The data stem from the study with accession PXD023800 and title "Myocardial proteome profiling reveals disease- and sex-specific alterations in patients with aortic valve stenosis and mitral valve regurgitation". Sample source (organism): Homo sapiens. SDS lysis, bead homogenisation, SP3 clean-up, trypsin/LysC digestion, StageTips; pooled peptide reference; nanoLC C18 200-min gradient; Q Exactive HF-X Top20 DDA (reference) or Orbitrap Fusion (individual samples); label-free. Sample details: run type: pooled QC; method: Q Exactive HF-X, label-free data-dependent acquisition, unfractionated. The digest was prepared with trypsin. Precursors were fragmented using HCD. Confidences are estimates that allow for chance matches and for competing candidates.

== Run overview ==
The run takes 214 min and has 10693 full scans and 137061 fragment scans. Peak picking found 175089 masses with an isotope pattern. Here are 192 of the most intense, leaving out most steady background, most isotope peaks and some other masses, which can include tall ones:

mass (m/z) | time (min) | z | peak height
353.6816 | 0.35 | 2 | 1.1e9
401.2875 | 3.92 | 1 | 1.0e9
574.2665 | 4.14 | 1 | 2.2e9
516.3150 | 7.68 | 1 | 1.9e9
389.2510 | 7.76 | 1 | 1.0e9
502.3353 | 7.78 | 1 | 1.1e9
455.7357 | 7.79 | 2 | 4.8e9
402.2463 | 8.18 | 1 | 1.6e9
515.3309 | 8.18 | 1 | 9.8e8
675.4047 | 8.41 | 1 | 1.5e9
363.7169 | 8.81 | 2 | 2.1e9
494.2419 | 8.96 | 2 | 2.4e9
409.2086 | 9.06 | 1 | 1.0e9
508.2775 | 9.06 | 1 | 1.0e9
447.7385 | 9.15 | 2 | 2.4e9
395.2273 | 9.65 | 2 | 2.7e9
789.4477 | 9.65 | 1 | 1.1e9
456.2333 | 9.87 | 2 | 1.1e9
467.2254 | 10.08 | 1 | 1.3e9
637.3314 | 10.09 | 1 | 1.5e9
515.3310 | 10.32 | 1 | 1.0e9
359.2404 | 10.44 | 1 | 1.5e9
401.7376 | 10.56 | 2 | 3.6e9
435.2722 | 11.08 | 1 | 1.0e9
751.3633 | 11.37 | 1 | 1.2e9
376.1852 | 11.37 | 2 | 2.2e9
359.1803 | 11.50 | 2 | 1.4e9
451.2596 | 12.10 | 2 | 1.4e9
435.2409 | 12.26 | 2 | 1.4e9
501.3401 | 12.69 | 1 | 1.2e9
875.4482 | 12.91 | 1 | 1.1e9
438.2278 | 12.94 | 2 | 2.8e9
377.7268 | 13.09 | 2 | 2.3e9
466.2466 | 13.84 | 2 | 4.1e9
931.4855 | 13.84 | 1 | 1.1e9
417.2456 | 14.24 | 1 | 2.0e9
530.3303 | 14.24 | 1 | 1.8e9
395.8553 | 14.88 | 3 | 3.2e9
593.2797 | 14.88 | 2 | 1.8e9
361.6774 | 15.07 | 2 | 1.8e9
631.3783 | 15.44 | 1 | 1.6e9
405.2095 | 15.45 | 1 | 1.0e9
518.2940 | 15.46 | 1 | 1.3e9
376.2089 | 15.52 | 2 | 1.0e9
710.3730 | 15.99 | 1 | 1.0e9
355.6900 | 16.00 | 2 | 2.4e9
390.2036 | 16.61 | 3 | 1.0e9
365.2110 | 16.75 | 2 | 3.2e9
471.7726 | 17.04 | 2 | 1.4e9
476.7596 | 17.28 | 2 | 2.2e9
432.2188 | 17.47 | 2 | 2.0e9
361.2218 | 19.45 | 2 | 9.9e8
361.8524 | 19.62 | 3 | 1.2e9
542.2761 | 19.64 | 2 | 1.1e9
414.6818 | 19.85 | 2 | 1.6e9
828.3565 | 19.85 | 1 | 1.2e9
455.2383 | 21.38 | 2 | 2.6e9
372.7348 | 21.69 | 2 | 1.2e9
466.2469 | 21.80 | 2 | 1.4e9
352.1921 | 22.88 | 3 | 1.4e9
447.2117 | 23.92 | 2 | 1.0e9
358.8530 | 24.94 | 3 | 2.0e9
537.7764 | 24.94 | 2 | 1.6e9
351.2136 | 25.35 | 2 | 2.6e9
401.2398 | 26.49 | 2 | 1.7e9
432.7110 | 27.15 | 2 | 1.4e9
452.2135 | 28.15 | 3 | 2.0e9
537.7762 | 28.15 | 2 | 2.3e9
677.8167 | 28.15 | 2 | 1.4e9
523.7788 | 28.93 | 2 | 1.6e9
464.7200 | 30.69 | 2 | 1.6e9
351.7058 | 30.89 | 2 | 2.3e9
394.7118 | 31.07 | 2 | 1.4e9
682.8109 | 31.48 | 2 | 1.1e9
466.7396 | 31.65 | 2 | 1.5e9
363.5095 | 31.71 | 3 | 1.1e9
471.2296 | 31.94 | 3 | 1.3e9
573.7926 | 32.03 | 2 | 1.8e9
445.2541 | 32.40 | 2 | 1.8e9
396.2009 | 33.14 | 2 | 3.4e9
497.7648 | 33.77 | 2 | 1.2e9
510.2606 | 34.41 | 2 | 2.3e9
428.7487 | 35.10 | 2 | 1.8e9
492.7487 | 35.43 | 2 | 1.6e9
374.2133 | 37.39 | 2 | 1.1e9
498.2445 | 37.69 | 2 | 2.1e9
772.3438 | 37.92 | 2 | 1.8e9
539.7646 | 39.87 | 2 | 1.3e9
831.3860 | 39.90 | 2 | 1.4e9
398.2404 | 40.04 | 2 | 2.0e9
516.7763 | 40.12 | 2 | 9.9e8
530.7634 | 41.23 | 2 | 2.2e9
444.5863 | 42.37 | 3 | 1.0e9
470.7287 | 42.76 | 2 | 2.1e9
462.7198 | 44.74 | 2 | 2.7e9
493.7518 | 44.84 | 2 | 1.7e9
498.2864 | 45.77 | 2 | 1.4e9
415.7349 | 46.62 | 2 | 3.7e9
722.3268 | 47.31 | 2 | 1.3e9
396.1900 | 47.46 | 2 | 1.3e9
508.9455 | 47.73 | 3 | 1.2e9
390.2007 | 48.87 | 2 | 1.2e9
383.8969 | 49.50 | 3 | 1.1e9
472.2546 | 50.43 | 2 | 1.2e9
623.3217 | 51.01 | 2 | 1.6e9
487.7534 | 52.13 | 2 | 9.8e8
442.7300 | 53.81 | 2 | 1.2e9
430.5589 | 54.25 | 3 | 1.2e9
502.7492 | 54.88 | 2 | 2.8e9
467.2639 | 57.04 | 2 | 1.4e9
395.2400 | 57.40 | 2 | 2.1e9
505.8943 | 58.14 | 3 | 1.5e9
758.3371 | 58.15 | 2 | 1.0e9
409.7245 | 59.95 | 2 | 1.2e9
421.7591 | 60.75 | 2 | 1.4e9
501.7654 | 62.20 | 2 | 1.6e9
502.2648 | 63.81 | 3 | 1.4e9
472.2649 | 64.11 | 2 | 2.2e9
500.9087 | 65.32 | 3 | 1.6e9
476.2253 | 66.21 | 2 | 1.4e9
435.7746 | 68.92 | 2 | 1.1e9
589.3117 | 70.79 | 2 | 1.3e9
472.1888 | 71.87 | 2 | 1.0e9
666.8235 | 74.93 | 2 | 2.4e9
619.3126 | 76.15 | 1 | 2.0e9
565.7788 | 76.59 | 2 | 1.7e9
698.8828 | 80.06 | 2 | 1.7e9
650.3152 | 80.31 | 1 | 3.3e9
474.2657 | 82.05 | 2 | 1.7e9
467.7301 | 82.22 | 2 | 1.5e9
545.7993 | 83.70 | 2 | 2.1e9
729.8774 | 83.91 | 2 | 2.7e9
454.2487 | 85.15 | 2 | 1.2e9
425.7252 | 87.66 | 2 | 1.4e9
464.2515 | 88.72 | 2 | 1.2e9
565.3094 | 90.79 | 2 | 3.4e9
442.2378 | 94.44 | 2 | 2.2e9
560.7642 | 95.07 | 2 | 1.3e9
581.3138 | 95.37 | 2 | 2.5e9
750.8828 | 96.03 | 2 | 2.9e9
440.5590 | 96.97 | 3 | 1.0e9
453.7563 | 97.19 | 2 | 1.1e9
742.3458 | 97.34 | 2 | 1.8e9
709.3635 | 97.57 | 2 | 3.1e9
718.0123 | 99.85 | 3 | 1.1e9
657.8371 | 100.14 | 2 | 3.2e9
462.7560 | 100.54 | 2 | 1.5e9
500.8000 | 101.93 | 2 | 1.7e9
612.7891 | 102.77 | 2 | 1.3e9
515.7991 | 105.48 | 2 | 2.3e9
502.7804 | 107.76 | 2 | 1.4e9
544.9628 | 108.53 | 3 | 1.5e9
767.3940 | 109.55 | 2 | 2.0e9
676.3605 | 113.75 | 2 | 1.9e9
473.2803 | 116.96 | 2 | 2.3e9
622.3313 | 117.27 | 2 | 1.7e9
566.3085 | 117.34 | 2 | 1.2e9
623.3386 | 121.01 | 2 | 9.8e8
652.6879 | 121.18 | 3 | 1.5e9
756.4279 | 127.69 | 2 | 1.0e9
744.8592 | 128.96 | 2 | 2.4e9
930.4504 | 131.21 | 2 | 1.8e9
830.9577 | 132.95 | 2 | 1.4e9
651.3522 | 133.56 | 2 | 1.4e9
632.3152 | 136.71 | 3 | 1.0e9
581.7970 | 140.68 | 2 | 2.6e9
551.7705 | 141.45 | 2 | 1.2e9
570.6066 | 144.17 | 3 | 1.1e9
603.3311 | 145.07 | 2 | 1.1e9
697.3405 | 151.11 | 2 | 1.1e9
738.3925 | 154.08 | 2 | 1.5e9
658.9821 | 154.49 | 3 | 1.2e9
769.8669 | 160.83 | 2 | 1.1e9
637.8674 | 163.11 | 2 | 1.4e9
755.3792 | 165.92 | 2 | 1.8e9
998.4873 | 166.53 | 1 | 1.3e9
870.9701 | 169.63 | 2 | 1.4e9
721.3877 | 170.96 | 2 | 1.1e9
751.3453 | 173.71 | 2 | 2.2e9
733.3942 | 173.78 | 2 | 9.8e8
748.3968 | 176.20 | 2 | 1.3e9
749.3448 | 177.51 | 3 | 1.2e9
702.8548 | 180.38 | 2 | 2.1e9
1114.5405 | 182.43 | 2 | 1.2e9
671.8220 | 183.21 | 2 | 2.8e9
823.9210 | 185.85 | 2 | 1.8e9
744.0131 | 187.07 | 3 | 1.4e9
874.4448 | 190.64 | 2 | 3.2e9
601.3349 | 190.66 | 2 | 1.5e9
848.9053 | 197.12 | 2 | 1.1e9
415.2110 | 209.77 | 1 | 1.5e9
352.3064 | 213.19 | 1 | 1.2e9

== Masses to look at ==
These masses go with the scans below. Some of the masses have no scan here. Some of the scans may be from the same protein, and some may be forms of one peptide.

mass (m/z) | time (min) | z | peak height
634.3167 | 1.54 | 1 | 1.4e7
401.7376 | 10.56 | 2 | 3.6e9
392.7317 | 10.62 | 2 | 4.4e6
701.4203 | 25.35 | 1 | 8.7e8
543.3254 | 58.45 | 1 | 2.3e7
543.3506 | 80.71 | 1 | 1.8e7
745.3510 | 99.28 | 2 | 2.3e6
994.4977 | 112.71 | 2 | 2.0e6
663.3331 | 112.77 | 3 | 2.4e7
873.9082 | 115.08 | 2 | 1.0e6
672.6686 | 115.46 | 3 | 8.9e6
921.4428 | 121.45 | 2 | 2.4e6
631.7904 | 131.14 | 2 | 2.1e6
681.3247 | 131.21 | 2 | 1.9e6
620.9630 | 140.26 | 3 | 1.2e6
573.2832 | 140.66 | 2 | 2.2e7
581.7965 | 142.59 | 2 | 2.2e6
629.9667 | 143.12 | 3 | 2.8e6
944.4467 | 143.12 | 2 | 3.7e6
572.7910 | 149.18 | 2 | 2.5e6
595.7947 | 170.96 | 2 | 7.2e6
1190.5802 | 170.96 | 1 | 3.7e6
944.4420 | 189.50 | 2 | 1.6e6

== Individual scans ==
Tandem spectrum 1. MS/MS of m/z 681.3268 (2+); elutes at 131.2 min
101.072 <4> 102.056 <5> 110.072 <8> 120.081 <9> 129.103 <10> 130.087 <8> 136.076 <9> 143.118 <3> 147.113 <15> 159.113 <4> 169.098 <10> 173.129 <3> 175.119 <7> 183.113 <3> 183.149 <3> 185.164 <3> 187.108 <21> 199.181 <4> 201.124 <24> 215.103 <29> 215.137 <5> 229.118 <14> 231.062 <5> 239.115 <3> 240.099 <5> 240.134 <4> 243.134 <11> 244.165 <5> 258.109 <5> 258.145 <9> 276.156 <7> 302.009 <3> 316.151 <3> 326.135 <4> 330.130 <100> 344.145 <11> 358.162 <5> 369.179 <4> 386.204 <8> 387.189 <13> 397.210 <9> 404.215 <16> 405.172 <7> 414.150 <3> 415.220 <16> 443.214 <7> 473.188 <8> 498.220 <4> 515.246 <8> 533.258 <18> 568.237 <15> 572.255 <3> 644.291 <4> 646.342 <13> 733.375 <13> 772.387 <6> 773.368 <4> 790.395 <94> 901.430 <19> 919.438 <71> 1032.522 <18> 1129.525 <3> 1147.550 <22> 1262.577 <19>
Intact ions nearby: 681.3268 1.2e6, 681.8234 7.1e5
Matched peaks: 330.130 b3 | 790.395 y7 | 919.438 y8 | 215.103 b2 | 201.124 int. SL | 1147.550 y10 | 187.108 a2 | 1262.577 y11 | 901.430 y8-H2O | 533.258 y4 | 1032.522 y9 | 404.215 y3 | 415.220 a4 | 147.113 y1 | 229.118 int. DL | 646.342 y5 | 387.189 y3-NH3 | 733.375 y6 | 243.134 int. LE | 344.145 int. DDL | 129.103 y1-H2O | 258.145 y2-H2O | 515.246 y4-H2O | 473.188 int. DDLE | 130.087 y1-NH3 | 386.204 y3-H2O | 443.214 b4 | 276.156 y2 | 772.387 y7-H2O | 215.137 int. LE-CO | 258.109 int. EQ | 231.062 int. DD | 102.056 E immonium | 240.099 int. EQ-H2O | 358.162 int. DLE | 773.368 y7-NH3 | 101.072 Q immonium | 183.113 int. SL-H2O | 572.255 b5 | 173.129 int. SL-CO
Best hit: VDDLEGSLEQEK (99%)

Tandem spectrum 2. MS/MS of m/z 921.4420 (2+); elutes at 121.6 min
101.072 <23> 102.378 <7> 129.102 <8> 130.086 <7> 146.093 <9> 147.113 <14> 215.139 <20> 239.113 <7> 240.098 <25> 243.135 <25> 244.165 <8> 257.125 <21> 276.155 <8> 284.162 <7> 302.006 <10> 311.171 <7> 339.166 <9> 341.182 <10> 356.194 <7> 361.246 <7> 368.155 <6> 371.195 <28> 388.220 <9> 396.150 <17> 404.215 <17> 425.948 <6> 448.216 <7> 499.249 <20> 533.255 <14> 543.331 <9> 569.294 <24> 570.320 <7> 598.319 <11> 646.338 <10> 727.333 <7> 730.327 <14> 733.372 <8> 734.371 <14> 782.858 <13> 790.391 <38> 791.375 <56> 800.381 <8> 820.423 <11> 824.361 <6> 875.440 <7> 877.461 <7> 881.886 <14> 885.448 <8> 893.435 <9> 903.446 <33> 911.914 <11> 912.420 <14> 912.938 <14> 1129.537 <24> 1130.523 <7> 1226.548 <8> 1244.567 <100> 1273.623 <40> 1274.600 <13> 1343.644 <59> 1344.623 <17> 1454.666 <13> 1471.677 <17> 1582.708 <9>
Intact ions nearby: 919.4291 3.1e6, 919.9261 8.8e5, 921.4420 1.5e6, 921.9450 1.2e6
Against scan 1, this peptide measures about 480.23 Da heavier. Shared peaks include scan 1's y1, y2, y3, y4, y5, y6 and y7.
Matched peaks: 1244.567 y11 | 1343.644 y12 | 791.375 y14-H2O++ | 790.391 y7 | 371.195 b3 | 243.135 b2 | 1129.537 y10 | 101.072 Q immonium | 257.125 int. QQ | 499.249 b4 | 215.139 a2 | 1471.677 y13 | 404.215 y3 | 533.255 y4 | 912.938 parent-NH3++ | 912.420 parent-H2O++ | 147.113 y1 | 1454.666 y13-NH3 | 598.319 b5 | 646.338 y5 | 1582.708 y14-NH3 | 733.372 y6 | 800.381 y14++ | 1226.548 y11-H2O | 276.155 y2 | 129.102 y1-H2O | 570.320 a5 | 130.086 y1-NH3 | 727.333 y13-H2O++ | 356.194 int. QQV
Best hit: LEQQVDD(-h2o)LEGSLEQEK (60%) or LEQQVDDLE(-h2o)GSLEQEK (25%) or other (15%)
The peaks do not settle the modification site.

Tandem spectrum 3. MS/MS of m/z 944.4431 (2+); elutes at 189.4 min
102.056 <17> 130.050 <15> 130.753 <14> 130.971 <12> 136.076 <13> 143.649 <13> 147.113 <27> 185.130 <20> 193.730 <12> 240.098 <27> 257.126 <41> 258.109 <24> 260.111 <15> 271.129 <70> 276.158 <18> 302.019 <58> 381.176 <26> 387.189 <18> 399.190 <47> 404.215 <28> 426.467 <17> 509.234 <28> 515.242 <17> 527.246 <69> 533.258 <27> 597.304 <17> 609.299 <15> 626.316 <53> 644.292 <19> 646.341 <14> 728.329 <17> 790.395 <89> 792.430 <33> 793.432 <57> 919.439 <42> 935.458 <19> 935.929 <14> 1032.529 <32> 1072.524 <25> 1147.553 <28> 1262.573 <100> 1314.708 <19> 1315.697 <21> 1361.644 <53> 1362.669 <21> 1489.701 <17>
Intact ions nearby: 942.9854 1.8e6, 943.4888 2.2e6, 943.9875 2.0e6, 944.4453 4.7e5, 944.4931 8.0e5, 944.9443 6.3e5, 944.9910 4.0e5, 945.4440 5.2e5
Against scan 1, the neutral mass is about 526.23 Da heavier. The peaks in common include scan 1's y3, y4, y5, y7, y8, y9, y10 and y11.
Matched peaks: 1262.573 y11 | 790.395 y7 | 271.129 b2 | 527.246 b4 | 626.316 b5 | 1361.644 y12 | 399.190 b3 | 919.439 y8 | 257.126 int. QQ | 1032.529 y9 | 509.234 b4-H2O | 1147.553 y10 | 404.215 y3 | 240.098 int. EQ-H2O | 147.113 y1 | 533.258 y4 | 381.176 b3-H2O | 258.109 int. EQ | 387.189 y3-NH3 | 276.158 y2 | 102.056 E immonium | 515.242 y4-H2O | 1489.701 y13 | 646.341 y5 | 935.929 parent-NH3++
Best hit: (fo)-LEQQVDDLEGSLEQEK (80%) or other (20%)

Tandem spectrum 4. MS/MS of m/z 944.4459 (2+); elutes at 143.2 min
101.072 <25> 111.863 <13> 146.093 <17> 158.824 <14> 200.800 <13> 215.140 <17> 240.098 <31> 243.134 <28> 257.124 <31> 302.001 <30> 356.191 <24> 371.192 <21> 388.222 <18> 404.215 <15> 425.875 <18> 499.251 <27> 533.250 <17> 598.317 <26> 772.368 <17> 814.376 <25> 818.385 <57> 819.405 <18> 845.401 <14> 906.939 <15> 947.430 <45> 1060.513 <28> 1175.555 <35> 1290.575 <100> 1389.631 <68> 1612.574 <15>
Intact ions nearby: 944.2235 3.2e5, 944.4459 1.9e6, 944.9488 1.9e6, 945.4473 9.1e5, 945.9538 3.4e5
Matched peaks: 1290.575 y11 | 1389.631 y12 | 818.385 y7 | 947.430 y8 | 1175.555 y10 | 257.124 int. QQ | 243.134 b2 | 1060.513 y9 | 499.251 b4 | 598.317 b5 | 101.072 Q immonium | 814.376 y14-H2O++ | 356.191 int. QQV | 371.192 b3 | 215.140 a2 | 533.250 y4 | 404.215 y3
Best hit: LEQQVDDLEGS(fo)LEQEK (85%) or other (15%)

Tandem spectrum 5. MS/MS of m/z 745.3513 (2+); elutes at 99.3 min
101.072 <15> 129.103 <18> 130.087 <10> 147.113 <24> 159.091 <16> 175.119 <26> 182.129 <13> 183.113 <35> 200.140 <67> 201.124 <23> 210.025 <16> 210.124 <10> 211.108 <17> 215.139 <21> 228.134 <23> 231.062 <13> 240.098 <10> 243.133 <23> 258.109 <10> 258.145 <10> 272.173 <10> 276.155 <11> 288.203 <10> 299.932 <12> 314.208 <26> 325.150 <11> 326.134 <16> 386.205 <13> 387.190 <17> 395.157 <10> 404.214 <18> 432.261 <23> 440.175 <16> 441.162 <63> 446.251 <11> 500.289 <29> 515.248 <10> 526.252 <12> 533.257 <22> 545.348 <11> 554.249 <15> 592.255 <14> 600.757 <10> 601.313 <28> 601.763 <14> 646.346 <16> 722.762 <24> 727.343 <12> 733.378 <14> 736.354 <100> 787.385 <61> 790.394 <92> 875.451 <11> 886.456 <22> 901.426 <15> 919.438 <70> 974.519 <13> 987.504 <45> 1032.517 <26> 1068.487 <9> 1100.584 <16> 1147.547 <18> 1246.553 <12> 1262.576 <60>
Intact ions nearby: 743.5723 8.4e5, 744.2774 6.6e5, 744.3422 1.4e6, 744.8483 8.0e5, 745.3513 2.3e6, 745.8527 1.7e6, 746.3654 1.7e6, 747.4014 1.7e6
Relative to scan 1, this peptide measures about 128.05 Da heavier. Shared peaks include scan 1's y4, y5, y6, y7, y8, y9, y10 and y11.
Matched peaks: 736.354 parent-H2O++ | 790.394 y7 | 919.438 y8 | 200.140 a2 | 441.162 b4-NH3 | 1262.576 y11 | 183.113 int. SL-H2O | 1032.517 y9 | 147.113 y1 | 201.124 int. SL | 228.134 b2 | 243.133 int. LE | 533.257 y4 | 215.139 int. LE-CO | 129.103 y1-H2O | 404.214 y3 | 1147.547 y10 | 387.190 y3-NH3 | 211.108 b2-NH3 | 440.175 b4-H2O | 646.346 y5 | 326.134 b3-NH3 | 101.072 a1 | 901.426 y8-H2O | 554.249 b5-NH3 | 733.378 y6 | 386.205 y3-H2O | 231.062 int. DD | 325.150 b3-H2O | 276.155 y2 | 258.109 int. EQ | 130.087 y1-NH3 | 210.124 b2-H2O | 258.145 y2-H2O | 515.248 y4-H2O | 240.098 int. EQ-H2O | 1068.487 b10-H2O
Best hit: QVDDLEGSLEQEK (90%)

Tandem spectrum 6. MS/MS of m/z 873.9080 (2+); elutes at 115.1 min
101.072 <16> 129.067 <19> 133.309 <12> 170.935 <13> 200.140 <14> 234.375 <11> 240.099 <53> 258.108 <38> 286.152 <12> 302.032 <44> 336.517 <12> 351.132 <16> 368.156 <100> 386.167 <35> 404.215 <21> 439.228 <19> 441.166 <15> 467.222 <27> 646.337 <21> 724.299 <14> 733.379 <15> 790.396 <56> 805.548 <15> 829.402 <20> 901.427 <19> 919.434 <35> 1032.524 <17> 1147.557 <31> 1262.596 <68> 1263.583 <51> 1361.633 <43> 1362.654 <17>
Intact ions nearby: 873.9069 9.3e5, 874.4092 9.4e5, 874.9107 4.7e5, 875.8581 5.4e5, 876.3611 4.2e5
Relative to scan 5, this peptide measures about 257.11 Da heavier. Recurring here: scan 5's y3, y5, y6, y7, y8, y9, y10 and y11.
Matched peaks: 368.156 b3-H2O | 1262.596 y11 | 790.396 y7 | 240.099 b2-H2O | 1361.633 y12 | 258.108 b2 | 386.167 b3 | 919.434 y8 | 1147.557 y10 | 467.222 b4-H2O | 404.215 y3 | 646.337 y5 | 901.427 y8-H2O | 1032.524 y9 | 101.072 Q immonium | 733.379 y6
Best hit: EQQVDDLEGSLEQEK (99%)

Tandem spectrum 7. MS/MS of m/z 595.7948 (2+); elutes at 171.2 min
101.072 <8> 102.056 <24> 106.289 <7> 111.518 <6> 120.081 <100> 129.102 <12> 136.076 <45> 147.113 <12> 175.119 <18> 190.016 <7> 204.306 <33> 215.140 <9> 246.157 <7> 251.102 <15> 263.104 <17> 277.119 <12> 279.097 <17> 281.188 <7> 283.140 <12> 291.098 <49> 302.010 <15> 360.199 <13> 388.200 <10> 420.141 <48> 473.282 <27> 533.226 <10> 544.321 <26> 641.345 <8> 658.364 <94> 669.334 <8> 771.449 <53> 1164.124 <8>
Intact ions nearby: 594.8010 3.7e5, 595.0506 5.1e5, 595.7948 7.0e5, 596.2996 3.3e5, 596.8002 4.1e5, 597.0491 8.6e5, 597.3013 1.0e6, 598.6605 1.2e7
Matched peaks: 120.081 F immonium | 658.364 y6 | 771.449 y7 | 291.098 b2 | 420.141 b3 | 473.282 y4 | 544.321 y5 | 102.056 E immonium | 175.119 y1 | 263.104 a2 | 360.199 y3 | 277.119 int. FE | 533.226 b4 | 246.157 y2
Best hit: (fo)-DFELNALNAR (90%)

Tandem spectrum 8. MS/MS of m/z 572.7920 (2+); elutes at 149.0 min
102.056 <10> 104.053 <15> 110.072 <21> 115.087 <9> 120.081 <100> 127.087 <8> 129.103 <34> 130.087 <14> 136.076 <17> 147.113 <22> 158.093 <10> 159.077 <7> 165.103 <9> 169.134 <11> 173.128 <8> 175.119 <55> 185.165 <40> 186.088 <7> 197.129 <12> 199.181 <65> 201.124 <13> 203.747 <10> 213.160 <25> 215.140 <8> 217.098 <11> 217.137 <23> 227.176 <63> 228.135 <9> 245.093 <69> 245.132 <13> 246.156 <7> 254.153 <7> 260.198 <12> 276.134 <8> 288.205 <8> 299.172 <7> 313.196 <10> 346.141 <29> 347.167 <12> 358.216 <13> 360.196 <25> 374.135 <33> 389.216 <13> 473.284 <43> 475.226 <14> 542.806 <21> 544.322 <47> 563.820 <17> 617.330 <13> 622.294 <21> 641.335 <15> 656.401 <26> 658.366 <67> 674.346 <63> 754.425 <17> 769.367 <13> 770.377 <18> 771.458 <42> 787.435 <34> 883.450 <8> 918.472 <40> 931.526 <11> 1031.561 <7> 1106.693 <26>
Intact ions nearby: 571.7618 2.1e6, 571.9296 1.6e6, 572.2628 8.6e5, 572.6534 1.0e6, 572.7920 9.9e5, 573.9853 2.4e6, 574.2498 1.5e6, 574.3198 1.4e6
Against scan 7, this peptide measures about 46.01 Da lighter. Recurring here: that scan's y1, y2, y3, y4, y5, y6 and y7. Moved by the same mass: scan 7's b2 to 245.093, b3 to 374.135.
Matched peaks: 120.081 F immonium | 245.093 b2 | 658.366 y6 | 175.119 y1 | 544.322 y5 | 473.284 y4 | 771.458 y7 | 374.135 b3 | 346.141 a3 | 360.196 y3 | 754.425 y7-NH3 | 641.335 y6-NH3 | 217.098 a2 | 158.093 y1-NH3 | 102.056 E immonium | 246.156 y2 | 299.172 int. LNA
Best hit: D(-h2o)FELNALNAR (85%) or other (15%)

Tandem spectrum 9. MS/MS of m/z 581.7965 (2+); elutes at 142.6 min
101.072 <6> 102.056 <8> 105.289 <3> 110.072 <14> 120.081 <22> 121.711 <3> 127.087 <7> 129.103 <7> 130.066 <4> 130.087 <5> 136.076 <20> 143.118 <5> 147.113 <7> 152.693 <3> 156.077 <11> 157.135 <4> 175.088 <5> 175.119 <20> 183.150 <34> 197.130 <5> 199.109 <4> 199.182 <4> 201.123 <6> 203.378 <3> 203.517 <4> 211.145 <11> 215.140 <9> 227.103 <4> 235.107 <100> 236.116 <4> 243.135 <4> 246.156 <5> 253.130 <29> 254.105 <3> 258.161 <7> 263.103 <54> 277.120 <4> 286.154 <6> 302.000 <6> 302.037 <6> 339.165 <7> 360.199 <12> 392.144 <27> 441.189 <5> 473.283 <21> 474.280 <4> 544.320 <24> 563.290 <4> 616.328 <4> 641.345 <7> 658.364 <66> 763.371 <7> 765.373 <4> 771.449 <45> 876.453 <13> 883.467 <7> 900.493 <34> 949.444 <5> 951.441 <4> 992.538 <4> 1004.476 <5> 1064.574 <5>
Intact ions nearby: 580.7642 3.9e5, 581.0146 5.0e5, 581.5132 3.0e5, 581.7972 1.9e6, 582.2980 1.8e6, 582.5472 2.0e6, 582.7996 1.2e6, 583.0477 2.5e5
Against scan 8, the neutral mass is about 18.01 Da heavier. Recurring here: scan 8's y1, y2, y3, y4, y5, y6 and y7. Shifted by that mass: scan 8's b2 to 263.103, b3 to 392.144.
Matched peaks: 235.107 a2 | 658.364 y6 | 263.103 b2 | 771.449 y7 | 900.493 y8 | 392.144 b3 | 544.320 y5 | 120.081 F immonium | 473.283 y4 | 175.119 y1 | 360.199 y3 | 215.140 int. EL-CO | 102.056 E immonium | 883.467 y8-NH3 | 246.156 y2 | 243.135 int. EL | 277.120 int. FE
Best hit: DFELNALNAR (99%)

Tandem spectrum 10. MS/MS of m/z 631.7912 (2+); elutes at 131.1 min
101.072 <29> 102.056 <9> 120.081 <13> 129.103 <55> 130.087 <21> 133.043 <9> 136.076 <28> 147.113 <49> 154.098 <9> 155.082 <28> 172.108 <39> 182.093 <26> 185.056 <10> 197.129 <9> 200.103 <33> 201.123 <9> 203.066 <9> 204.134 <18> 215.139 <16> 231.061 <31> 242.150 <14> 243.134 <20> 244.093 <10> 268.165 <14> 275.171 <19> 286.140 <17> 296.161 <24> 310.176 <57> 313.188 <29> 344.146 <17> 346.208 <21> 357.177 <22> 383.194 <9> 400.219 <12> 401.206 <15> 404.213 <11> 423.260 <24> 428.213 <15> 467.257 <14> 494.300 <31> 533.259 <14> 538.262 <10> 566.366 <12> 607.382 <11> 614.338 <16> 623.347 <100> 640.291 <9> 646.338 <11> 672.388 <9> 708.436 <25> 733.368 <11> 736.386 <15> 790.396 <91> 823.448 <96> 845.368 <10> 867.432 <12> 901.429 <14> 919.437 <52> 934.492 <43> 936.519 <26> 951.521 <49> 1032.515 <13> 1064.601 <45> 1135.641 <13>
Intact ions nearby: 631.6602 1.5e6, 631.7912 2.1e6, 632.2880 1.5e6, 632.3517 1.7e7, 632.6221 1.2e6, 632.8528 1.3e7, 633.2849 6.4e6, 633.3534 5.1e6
Relative to scan 1, the neutral mass is about 99.07 Da lighter. Recurring here: that scan's y1, y3, y4, y5, y6, y7, y8 and y9. Moved by the same mass: that scan's b3 to 231.061 (b2 here), b4 to 344.146 (b3 here).
Matched peaks: 790.396 y7 | 129.103 y1-H2O | 919.437 y8 | 147.113 y1 | 231.061 b2 | 101.072 Q immonium | 130.087 y1-NH3 | 344.146 b3 | 533.259 y4 | 901.429 y8-H2O | 1032.515 y9 | 646.338 y5 | 404.213 y3 | 733.368 y6 | 102.056 E immonium | 203.066 a2
Best hit: DDLEGSLEQEK (99%)

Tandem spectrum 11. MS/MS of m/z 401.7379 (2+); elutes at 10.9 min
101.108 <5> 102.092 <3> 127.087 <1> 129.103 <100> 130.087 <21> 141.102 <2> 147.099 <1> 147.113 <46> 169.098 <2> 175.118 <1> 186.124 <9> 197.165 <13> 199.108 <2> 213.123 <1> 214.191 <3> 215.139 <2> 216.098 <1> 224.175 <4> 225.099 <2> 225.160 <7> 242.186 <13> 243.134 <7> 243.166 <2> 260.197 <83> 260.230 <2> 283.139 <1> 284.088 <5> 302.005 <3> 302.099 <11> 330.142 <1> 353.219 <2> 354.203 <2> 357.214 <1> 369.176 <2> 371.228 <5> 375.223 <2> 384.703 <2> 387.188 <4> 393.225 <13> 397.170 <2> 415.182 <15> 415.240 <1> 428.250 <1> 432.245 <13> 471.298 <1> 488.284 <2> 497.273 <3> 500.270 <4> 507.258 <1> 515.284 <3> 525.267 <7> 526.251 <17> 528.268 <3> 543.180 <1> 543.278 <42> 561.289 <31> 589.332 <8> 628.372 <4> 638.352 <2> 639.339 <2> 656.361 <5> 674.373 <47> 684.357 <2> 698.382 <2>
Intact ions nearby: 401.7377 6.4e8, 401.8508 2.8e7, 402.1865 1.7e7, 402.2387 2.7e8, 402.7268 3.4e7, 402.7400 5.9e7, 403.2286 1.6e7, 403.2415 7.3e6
Matched peaks: 129.103 y1-H2O | 260.197 y2 | 674.373 y6 | 147.113 y1 | 543.278 b5 | 561.289 y5 | 130.087 y1-NH3 | 526.251 b5-NH3 | 415.182 int. LEGD | 393.225 parent-NH3++ | 242.186 b2 | 432.245 y4 | 302.099 int. EGD | 525.267 b5-H2O | 225.160 b2-NH3 | 243.134 int. LE | 101.108 a1 | 656.361 b6 | 284.088 int. EGD-H2O | 371.228 b3 | 224.175 b2-H2O | 628.372 a6 | 515.284 a5 | 214.191 a2 | 375.223 y3 | 354.203 b3-NH3 | 353.219 b3-H2O | 215.139 int. LE-CO | 639.339 b6-NH3 | 638.352 b6-H2O | 428.250 b4 | 357.214 y3-H2O
Best hit: KLEGDLK (35%) or KLEGDIK (30%) or KIEGDLK (30%)
The sequence fits with Ile and with Leu.

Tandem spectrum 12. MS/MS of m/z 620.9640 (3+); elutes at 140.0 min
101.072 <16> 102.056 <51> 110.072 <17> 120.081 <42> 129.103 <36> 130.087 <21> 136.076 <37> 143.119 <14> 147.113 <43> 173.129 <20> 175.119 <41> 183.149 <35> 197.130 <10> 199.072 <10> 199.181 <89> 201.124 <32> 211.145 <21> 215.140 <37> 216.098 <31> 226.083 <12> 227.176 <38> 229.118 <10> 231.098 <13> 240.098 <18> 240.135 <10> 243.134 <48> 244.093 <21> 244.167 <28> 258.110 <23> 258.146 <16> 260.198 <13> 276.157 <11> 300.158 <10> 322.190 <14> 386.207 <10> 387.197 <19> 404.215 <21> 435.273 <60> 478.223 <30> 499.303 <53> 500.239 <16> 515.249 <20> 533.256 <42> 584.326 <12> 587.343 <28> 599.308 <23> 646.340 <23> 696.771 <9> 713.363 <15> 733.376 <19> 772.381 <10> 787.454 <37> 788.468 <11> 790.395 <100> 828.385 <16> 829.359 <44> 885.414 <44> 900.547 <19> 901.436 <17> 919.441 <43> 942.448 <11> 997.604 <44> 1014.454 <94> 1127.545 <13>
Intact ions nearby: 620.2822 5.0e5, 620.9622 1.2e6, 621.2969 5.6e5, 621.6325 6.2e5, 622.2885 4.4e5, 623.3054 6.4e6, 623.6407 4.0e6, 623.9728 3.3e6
Compared with scan 4, this peptide measures about 27.01 Da lighter. Shared peaks include scan 4's b2, y3 and y4.
Matched peaks: 790.395 y7 | 102.056 E immonium | 243.134 b2 | 829.359 b7 | 147.113 y1 | 919.441 y8 | 533.256 y4 | 215.140 a2 | 129.103 y1-H2O | 646.340 y5 | 599.308 b5 | 404.215 y3 | 130.087 y1-NH3 | 515.249 y4-H2O | 733.376 y6 | 901.436 y8-H2O | 500.239 b4 | 258.146 y2-H2O | 101.072 Q immonium | 942.448 b8 | 276.157 y2 | 300.158 int. LEG | 772.381 y7-H2O | 386.207 y3-H2O
Best hit: LEQ(deam)QVDDLEGSLEQEK (50%) or LEQQ(deam)VDDLEGSLEQEK (45%)
The peaks do not settle the modification site.

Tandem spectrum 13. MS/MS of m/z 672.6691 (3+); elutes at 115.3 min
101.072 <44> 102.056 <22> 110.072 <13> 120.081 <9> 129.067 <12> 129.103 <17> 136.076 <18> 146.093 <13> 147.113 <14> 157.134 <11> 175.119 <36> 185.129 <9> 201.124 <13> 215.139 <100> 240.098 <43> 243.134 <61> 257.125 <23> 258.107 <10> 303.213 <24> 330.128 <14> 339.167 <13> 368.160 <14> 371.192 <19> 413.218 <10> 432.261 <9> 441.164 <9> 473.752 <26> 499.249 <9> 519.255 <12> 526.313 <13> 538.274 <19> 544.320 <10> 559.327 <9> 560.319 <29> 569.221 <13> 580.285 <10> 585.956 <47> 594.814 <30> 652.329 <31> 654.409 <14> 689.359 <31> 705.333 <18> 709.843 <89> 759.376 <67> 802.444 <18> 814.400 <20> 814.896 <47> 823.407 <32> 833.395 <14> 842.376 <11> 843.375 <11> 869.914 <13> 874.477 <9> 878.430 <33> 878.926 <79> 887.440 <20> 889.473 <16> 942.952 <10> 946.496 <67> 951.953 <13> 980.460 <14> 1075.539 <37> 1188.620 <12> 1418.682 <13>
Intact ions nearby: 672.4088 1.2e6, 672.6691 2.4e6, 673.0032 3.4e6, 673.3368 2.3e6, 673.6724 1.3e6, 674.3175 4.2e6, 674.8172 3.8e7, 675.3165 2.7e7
Matched peaks: no assignments
Best hit: no confident match

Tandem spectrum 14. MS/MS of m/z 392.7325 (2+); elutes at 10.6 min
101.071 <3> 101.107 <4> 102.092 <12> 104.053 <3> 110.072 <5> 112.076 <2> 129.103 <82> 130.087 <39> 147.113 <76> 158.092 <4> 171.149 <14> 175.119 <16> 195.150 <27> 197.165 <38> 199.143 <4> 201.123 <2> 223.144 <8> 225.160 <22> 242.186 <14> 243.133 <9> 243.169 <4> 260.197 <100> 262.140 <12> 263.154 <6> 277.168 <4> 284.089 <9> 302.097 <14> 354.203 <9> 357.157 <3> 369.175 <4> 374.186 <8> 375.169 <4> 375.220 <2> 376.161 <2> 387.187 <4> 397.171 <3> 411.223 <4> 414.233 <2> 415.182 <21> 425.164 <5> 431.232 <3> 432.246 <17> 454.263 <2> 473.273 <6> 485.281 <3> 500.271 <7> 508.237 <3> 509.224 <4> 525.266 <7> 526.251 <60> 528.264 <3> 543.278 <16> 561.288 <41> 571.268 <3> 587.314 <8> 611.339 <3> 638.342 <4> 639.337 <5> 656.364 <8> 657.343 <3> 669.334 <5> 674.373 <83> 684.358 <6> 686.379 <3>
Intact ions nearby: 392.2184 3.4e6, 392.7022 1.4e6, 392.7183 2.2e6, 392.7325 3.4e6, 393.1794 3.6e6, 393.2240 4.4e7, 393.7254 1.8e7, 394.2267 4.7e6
Matched peaks: 260.197 y2 | 129.103 y1-H2O | 147.113 y1 | 526.251 y5-NH3 | 130.087 y1-NH3 | 225.160 b2-NH3 | 432.246 y4 | 543.278 y5 | 242.186 b2 | 284.089 int. E(-h2o)GD | 656.364 y6 | 525.266 b5 | 639.337 y6-NH3 | 101.107 a1 | 243.169 y2-NH3 | 508.237 b5-NH3 | 397.171 int. LE(-h2o)GD | 414.233 y4-H2O | 375.220 y3
Best hit: KLE(-h2o)GDLK (20%) or KLE(-h2o)GDIK (20%) or KIE(-h2o)GDLK (20%) or KLEGD(-h2o)LK (5%) or other (35%)

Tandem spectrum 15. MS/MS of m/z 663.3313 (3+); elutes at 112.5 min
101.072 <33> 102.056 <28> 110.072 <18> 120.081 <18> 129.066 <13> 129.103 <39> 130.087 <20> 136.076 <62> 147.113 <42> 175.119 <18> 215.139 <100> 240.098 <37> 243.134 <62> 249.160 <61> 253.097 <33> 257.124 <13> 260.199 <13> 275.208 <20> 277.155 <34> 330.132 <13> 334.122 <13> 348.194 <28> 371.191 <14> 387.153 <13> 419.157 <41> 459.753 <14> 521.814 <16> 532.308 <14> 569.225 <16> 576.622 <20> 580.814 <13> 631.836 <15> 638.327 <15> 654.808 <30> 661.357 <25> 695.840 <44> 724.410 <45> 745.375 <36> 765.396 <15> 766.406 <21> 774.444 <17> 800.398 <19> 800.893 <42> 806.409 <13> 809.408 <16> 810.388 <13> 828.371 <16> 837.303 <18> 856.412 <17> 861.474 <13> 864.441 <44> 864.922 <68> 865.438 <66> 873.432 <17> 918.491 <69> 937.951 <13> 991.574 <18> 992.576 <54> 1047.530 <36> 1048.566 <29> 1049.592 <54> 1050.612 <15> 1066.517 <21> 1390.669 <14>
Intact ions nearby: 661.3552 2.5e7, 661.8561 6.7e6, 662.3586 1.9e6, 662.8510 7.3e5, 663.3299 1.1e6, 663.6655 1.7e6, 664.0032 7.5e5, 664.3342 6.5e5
Compared with scan 4, this peptide measures about 100.09 Da heavier. Recurring here: scan 4's b2 and b3. Moved by the same mass: that scan's y7 to 918.491 (y8 here), y8 to 1047.530 (y9 here), y11 to 1390.669 (y12 here).
Matched peaks: 215.139 a2 | 918.491 y8 | 864.922 y15-NH3++ | 243.134 b2 | 695.840 y12++ | 864.441 y15-H2O++ | 800.893 y14-NH3++ | 147.113 y1 | 129.103 y1-H2O | 745.375 y13++ | 1047.530 y9 | 101.072 Q immonium | 102.056 E immonium | 661.357 y5 | 275.208 y2 | 130.087 y1-NH3 | 800.398 y14-H2O++ | 774.444 y6 | 873.432 y15++ | 828.371 b7 | 809.408 y14++ | 638.327 y11++ | 371.191 b3 | 532.308 y4 | 1390.669 y12 | 459.753 y8++ | 861.474 y7 | 580.814 y10++ | 937.951 y16++ | 387.153 int. EQE | 257.124 int. QQ | 330.132 int. VDD
Best hit: LEQQVDDLEGSLEQEKK (99%)

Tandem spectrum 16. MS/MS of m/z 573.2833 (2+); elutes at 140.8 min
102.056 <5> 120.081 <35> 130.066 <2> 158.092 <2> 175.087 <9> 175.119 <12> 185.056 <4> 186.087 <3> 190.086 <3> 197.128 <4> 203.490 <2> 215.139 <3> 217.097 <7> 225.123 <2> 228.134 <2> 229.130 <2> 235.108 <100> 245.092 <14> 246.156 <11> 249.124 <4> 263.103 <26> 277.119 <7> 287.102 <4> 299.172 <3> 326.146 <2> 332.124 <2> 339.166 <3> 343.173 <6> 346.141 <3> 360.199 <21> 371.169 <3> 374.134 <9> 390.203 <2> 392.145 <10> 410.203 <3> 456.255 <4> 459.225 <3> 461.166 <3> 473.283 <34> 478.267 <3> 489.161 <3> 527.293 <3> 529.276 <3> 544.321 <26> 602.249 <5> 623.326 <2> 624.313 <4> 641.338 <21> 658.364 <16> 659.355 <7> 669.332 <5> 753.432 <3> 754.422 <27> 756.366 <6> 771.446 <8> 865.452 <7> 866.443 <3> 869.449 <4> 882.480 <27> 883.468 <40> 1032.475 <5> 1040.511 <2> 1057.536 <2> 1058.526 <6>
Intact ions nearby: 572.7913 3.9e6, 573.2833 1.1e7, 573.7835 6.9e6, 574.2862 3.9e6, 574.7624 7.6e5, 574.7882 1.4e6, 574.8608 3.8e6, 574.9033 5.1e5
Against scan 9, the neutral mass is about 17.03 Da lighter. Recurring here: that scan's b2, b3, y1, y2, y3, y4 and y5. Moved by the same mass: that scan's y6 to 641.338, y7 to 754.422, y8 to 883.468.
Matched peaks: 235.108 a2 | 883.468 y8 | 120.081 F immonium | 473.283 y4 | 754.422 y7 | 263.103 b2 | 544.321 y5 | 360.199 y3 | 641.338 y6 | 245.092 b2-H2O | 175.119 y1 | 246.156 y2 | 392.145 b3 | 374.134 b3-H2O | 277.119 int. FE | 865.452 y8-H2O | 343.173 y3-NH3 | 602.249 b5 | 102.056 E immonium | 249.124 int. FE-CO | 456.255 y4-NH3 | 624.313 y6-NH3 | 866.443 y8-NH3 | 527.293 y5-NH3 | 186.087 int. NA | 299.172 int. ALN | 390.203 int. FEL | 158.092 y1-NH3 | 229.130 y2-NH3 | 228.134 int. LN
Best hit: DFELN(-nh3)ALNAR (75%) or other (25%)

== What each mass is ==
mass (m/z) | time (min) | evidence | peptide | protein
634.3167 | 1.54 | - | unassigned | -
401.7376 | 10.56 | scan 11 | KLEGDLK (I or L uncertain) | MYH7 (or a close relative)
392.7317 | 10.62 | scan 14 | KLE(-h2o)GDLK (only a guess) | MYH7 (or a close relative), if the peptide is right
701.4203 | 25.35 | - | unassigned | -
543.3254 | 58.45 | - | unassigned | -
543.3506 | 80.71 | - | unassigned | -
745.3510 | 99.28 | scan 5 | QVDDLEGSLEQEK | MYH7 (or a close relative)
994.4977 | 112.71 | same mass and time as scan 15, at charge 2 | LEQQVDDLEGSLEQEKK | MYH7 (or a close relative)
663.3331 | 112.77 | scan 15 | LEQQVDDLEGSLEQEKK | MYH7 (or a close relative)
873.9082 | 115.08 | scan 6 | EQQVDDLEGSLEQEK | MYH7 (or a close relative)
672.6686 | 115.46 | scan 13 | unassigned | -
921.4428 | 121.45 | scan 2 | LEQQVDD(-h2o)LEGSLEQEK (site uncertain) | MYH7 (or a close relative)
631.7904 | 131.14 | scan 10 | DDLEGSLEQEK | MYH7 (or a close relative)
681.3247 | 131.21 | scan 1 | VDDLEGSLEQEK | MYH7 (or a close relative)
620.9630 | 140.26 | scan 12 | LEQ(deam)QVDDLEGSLEQEK (site uncertain) | MYH7 (or a close relative)
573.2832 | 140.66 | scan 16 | DFELN(-nh3)ALNAR (uncertain) | MYH7, if the peptide is right
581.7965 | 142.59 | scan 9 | DFELNALNAR | MYH7
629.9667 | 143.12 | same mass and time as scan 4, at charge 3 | LEQQVDDLEGS(fo)LEQEK | MYH7 (or a close relative)
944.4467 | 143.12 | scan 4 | LEQQVDDLEGS(fo)LEQEK | MYH7 (or a close relative)
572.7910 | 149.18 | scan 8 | D(-h2o)FELNALNAR | MYH7
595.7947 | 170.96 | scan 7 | (fo)-DFELNALNAR | MYH7
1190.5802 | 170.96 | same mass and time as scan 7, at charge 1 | (fo)-DFELNALNAR | MYH7
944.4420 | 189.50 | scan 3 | (fo)-LEQQVDDLEGSLEQEK (uncertain) | MYH7 (or a close relative), if the peptide is right

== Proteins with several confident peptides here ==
- Scans 1, 2, 4, 5, 6, 7, 8, 9, 10, 11, 12 and 15: 8 peptides of Myosin-7 (MYH7, P12883). These scans cover residues 1027-1043, 1054-1060 and 1084-1093 of its 1935 residues. 7 of the peptides could also come from a close relative. Scans 3, 14 and 16 may belong here too.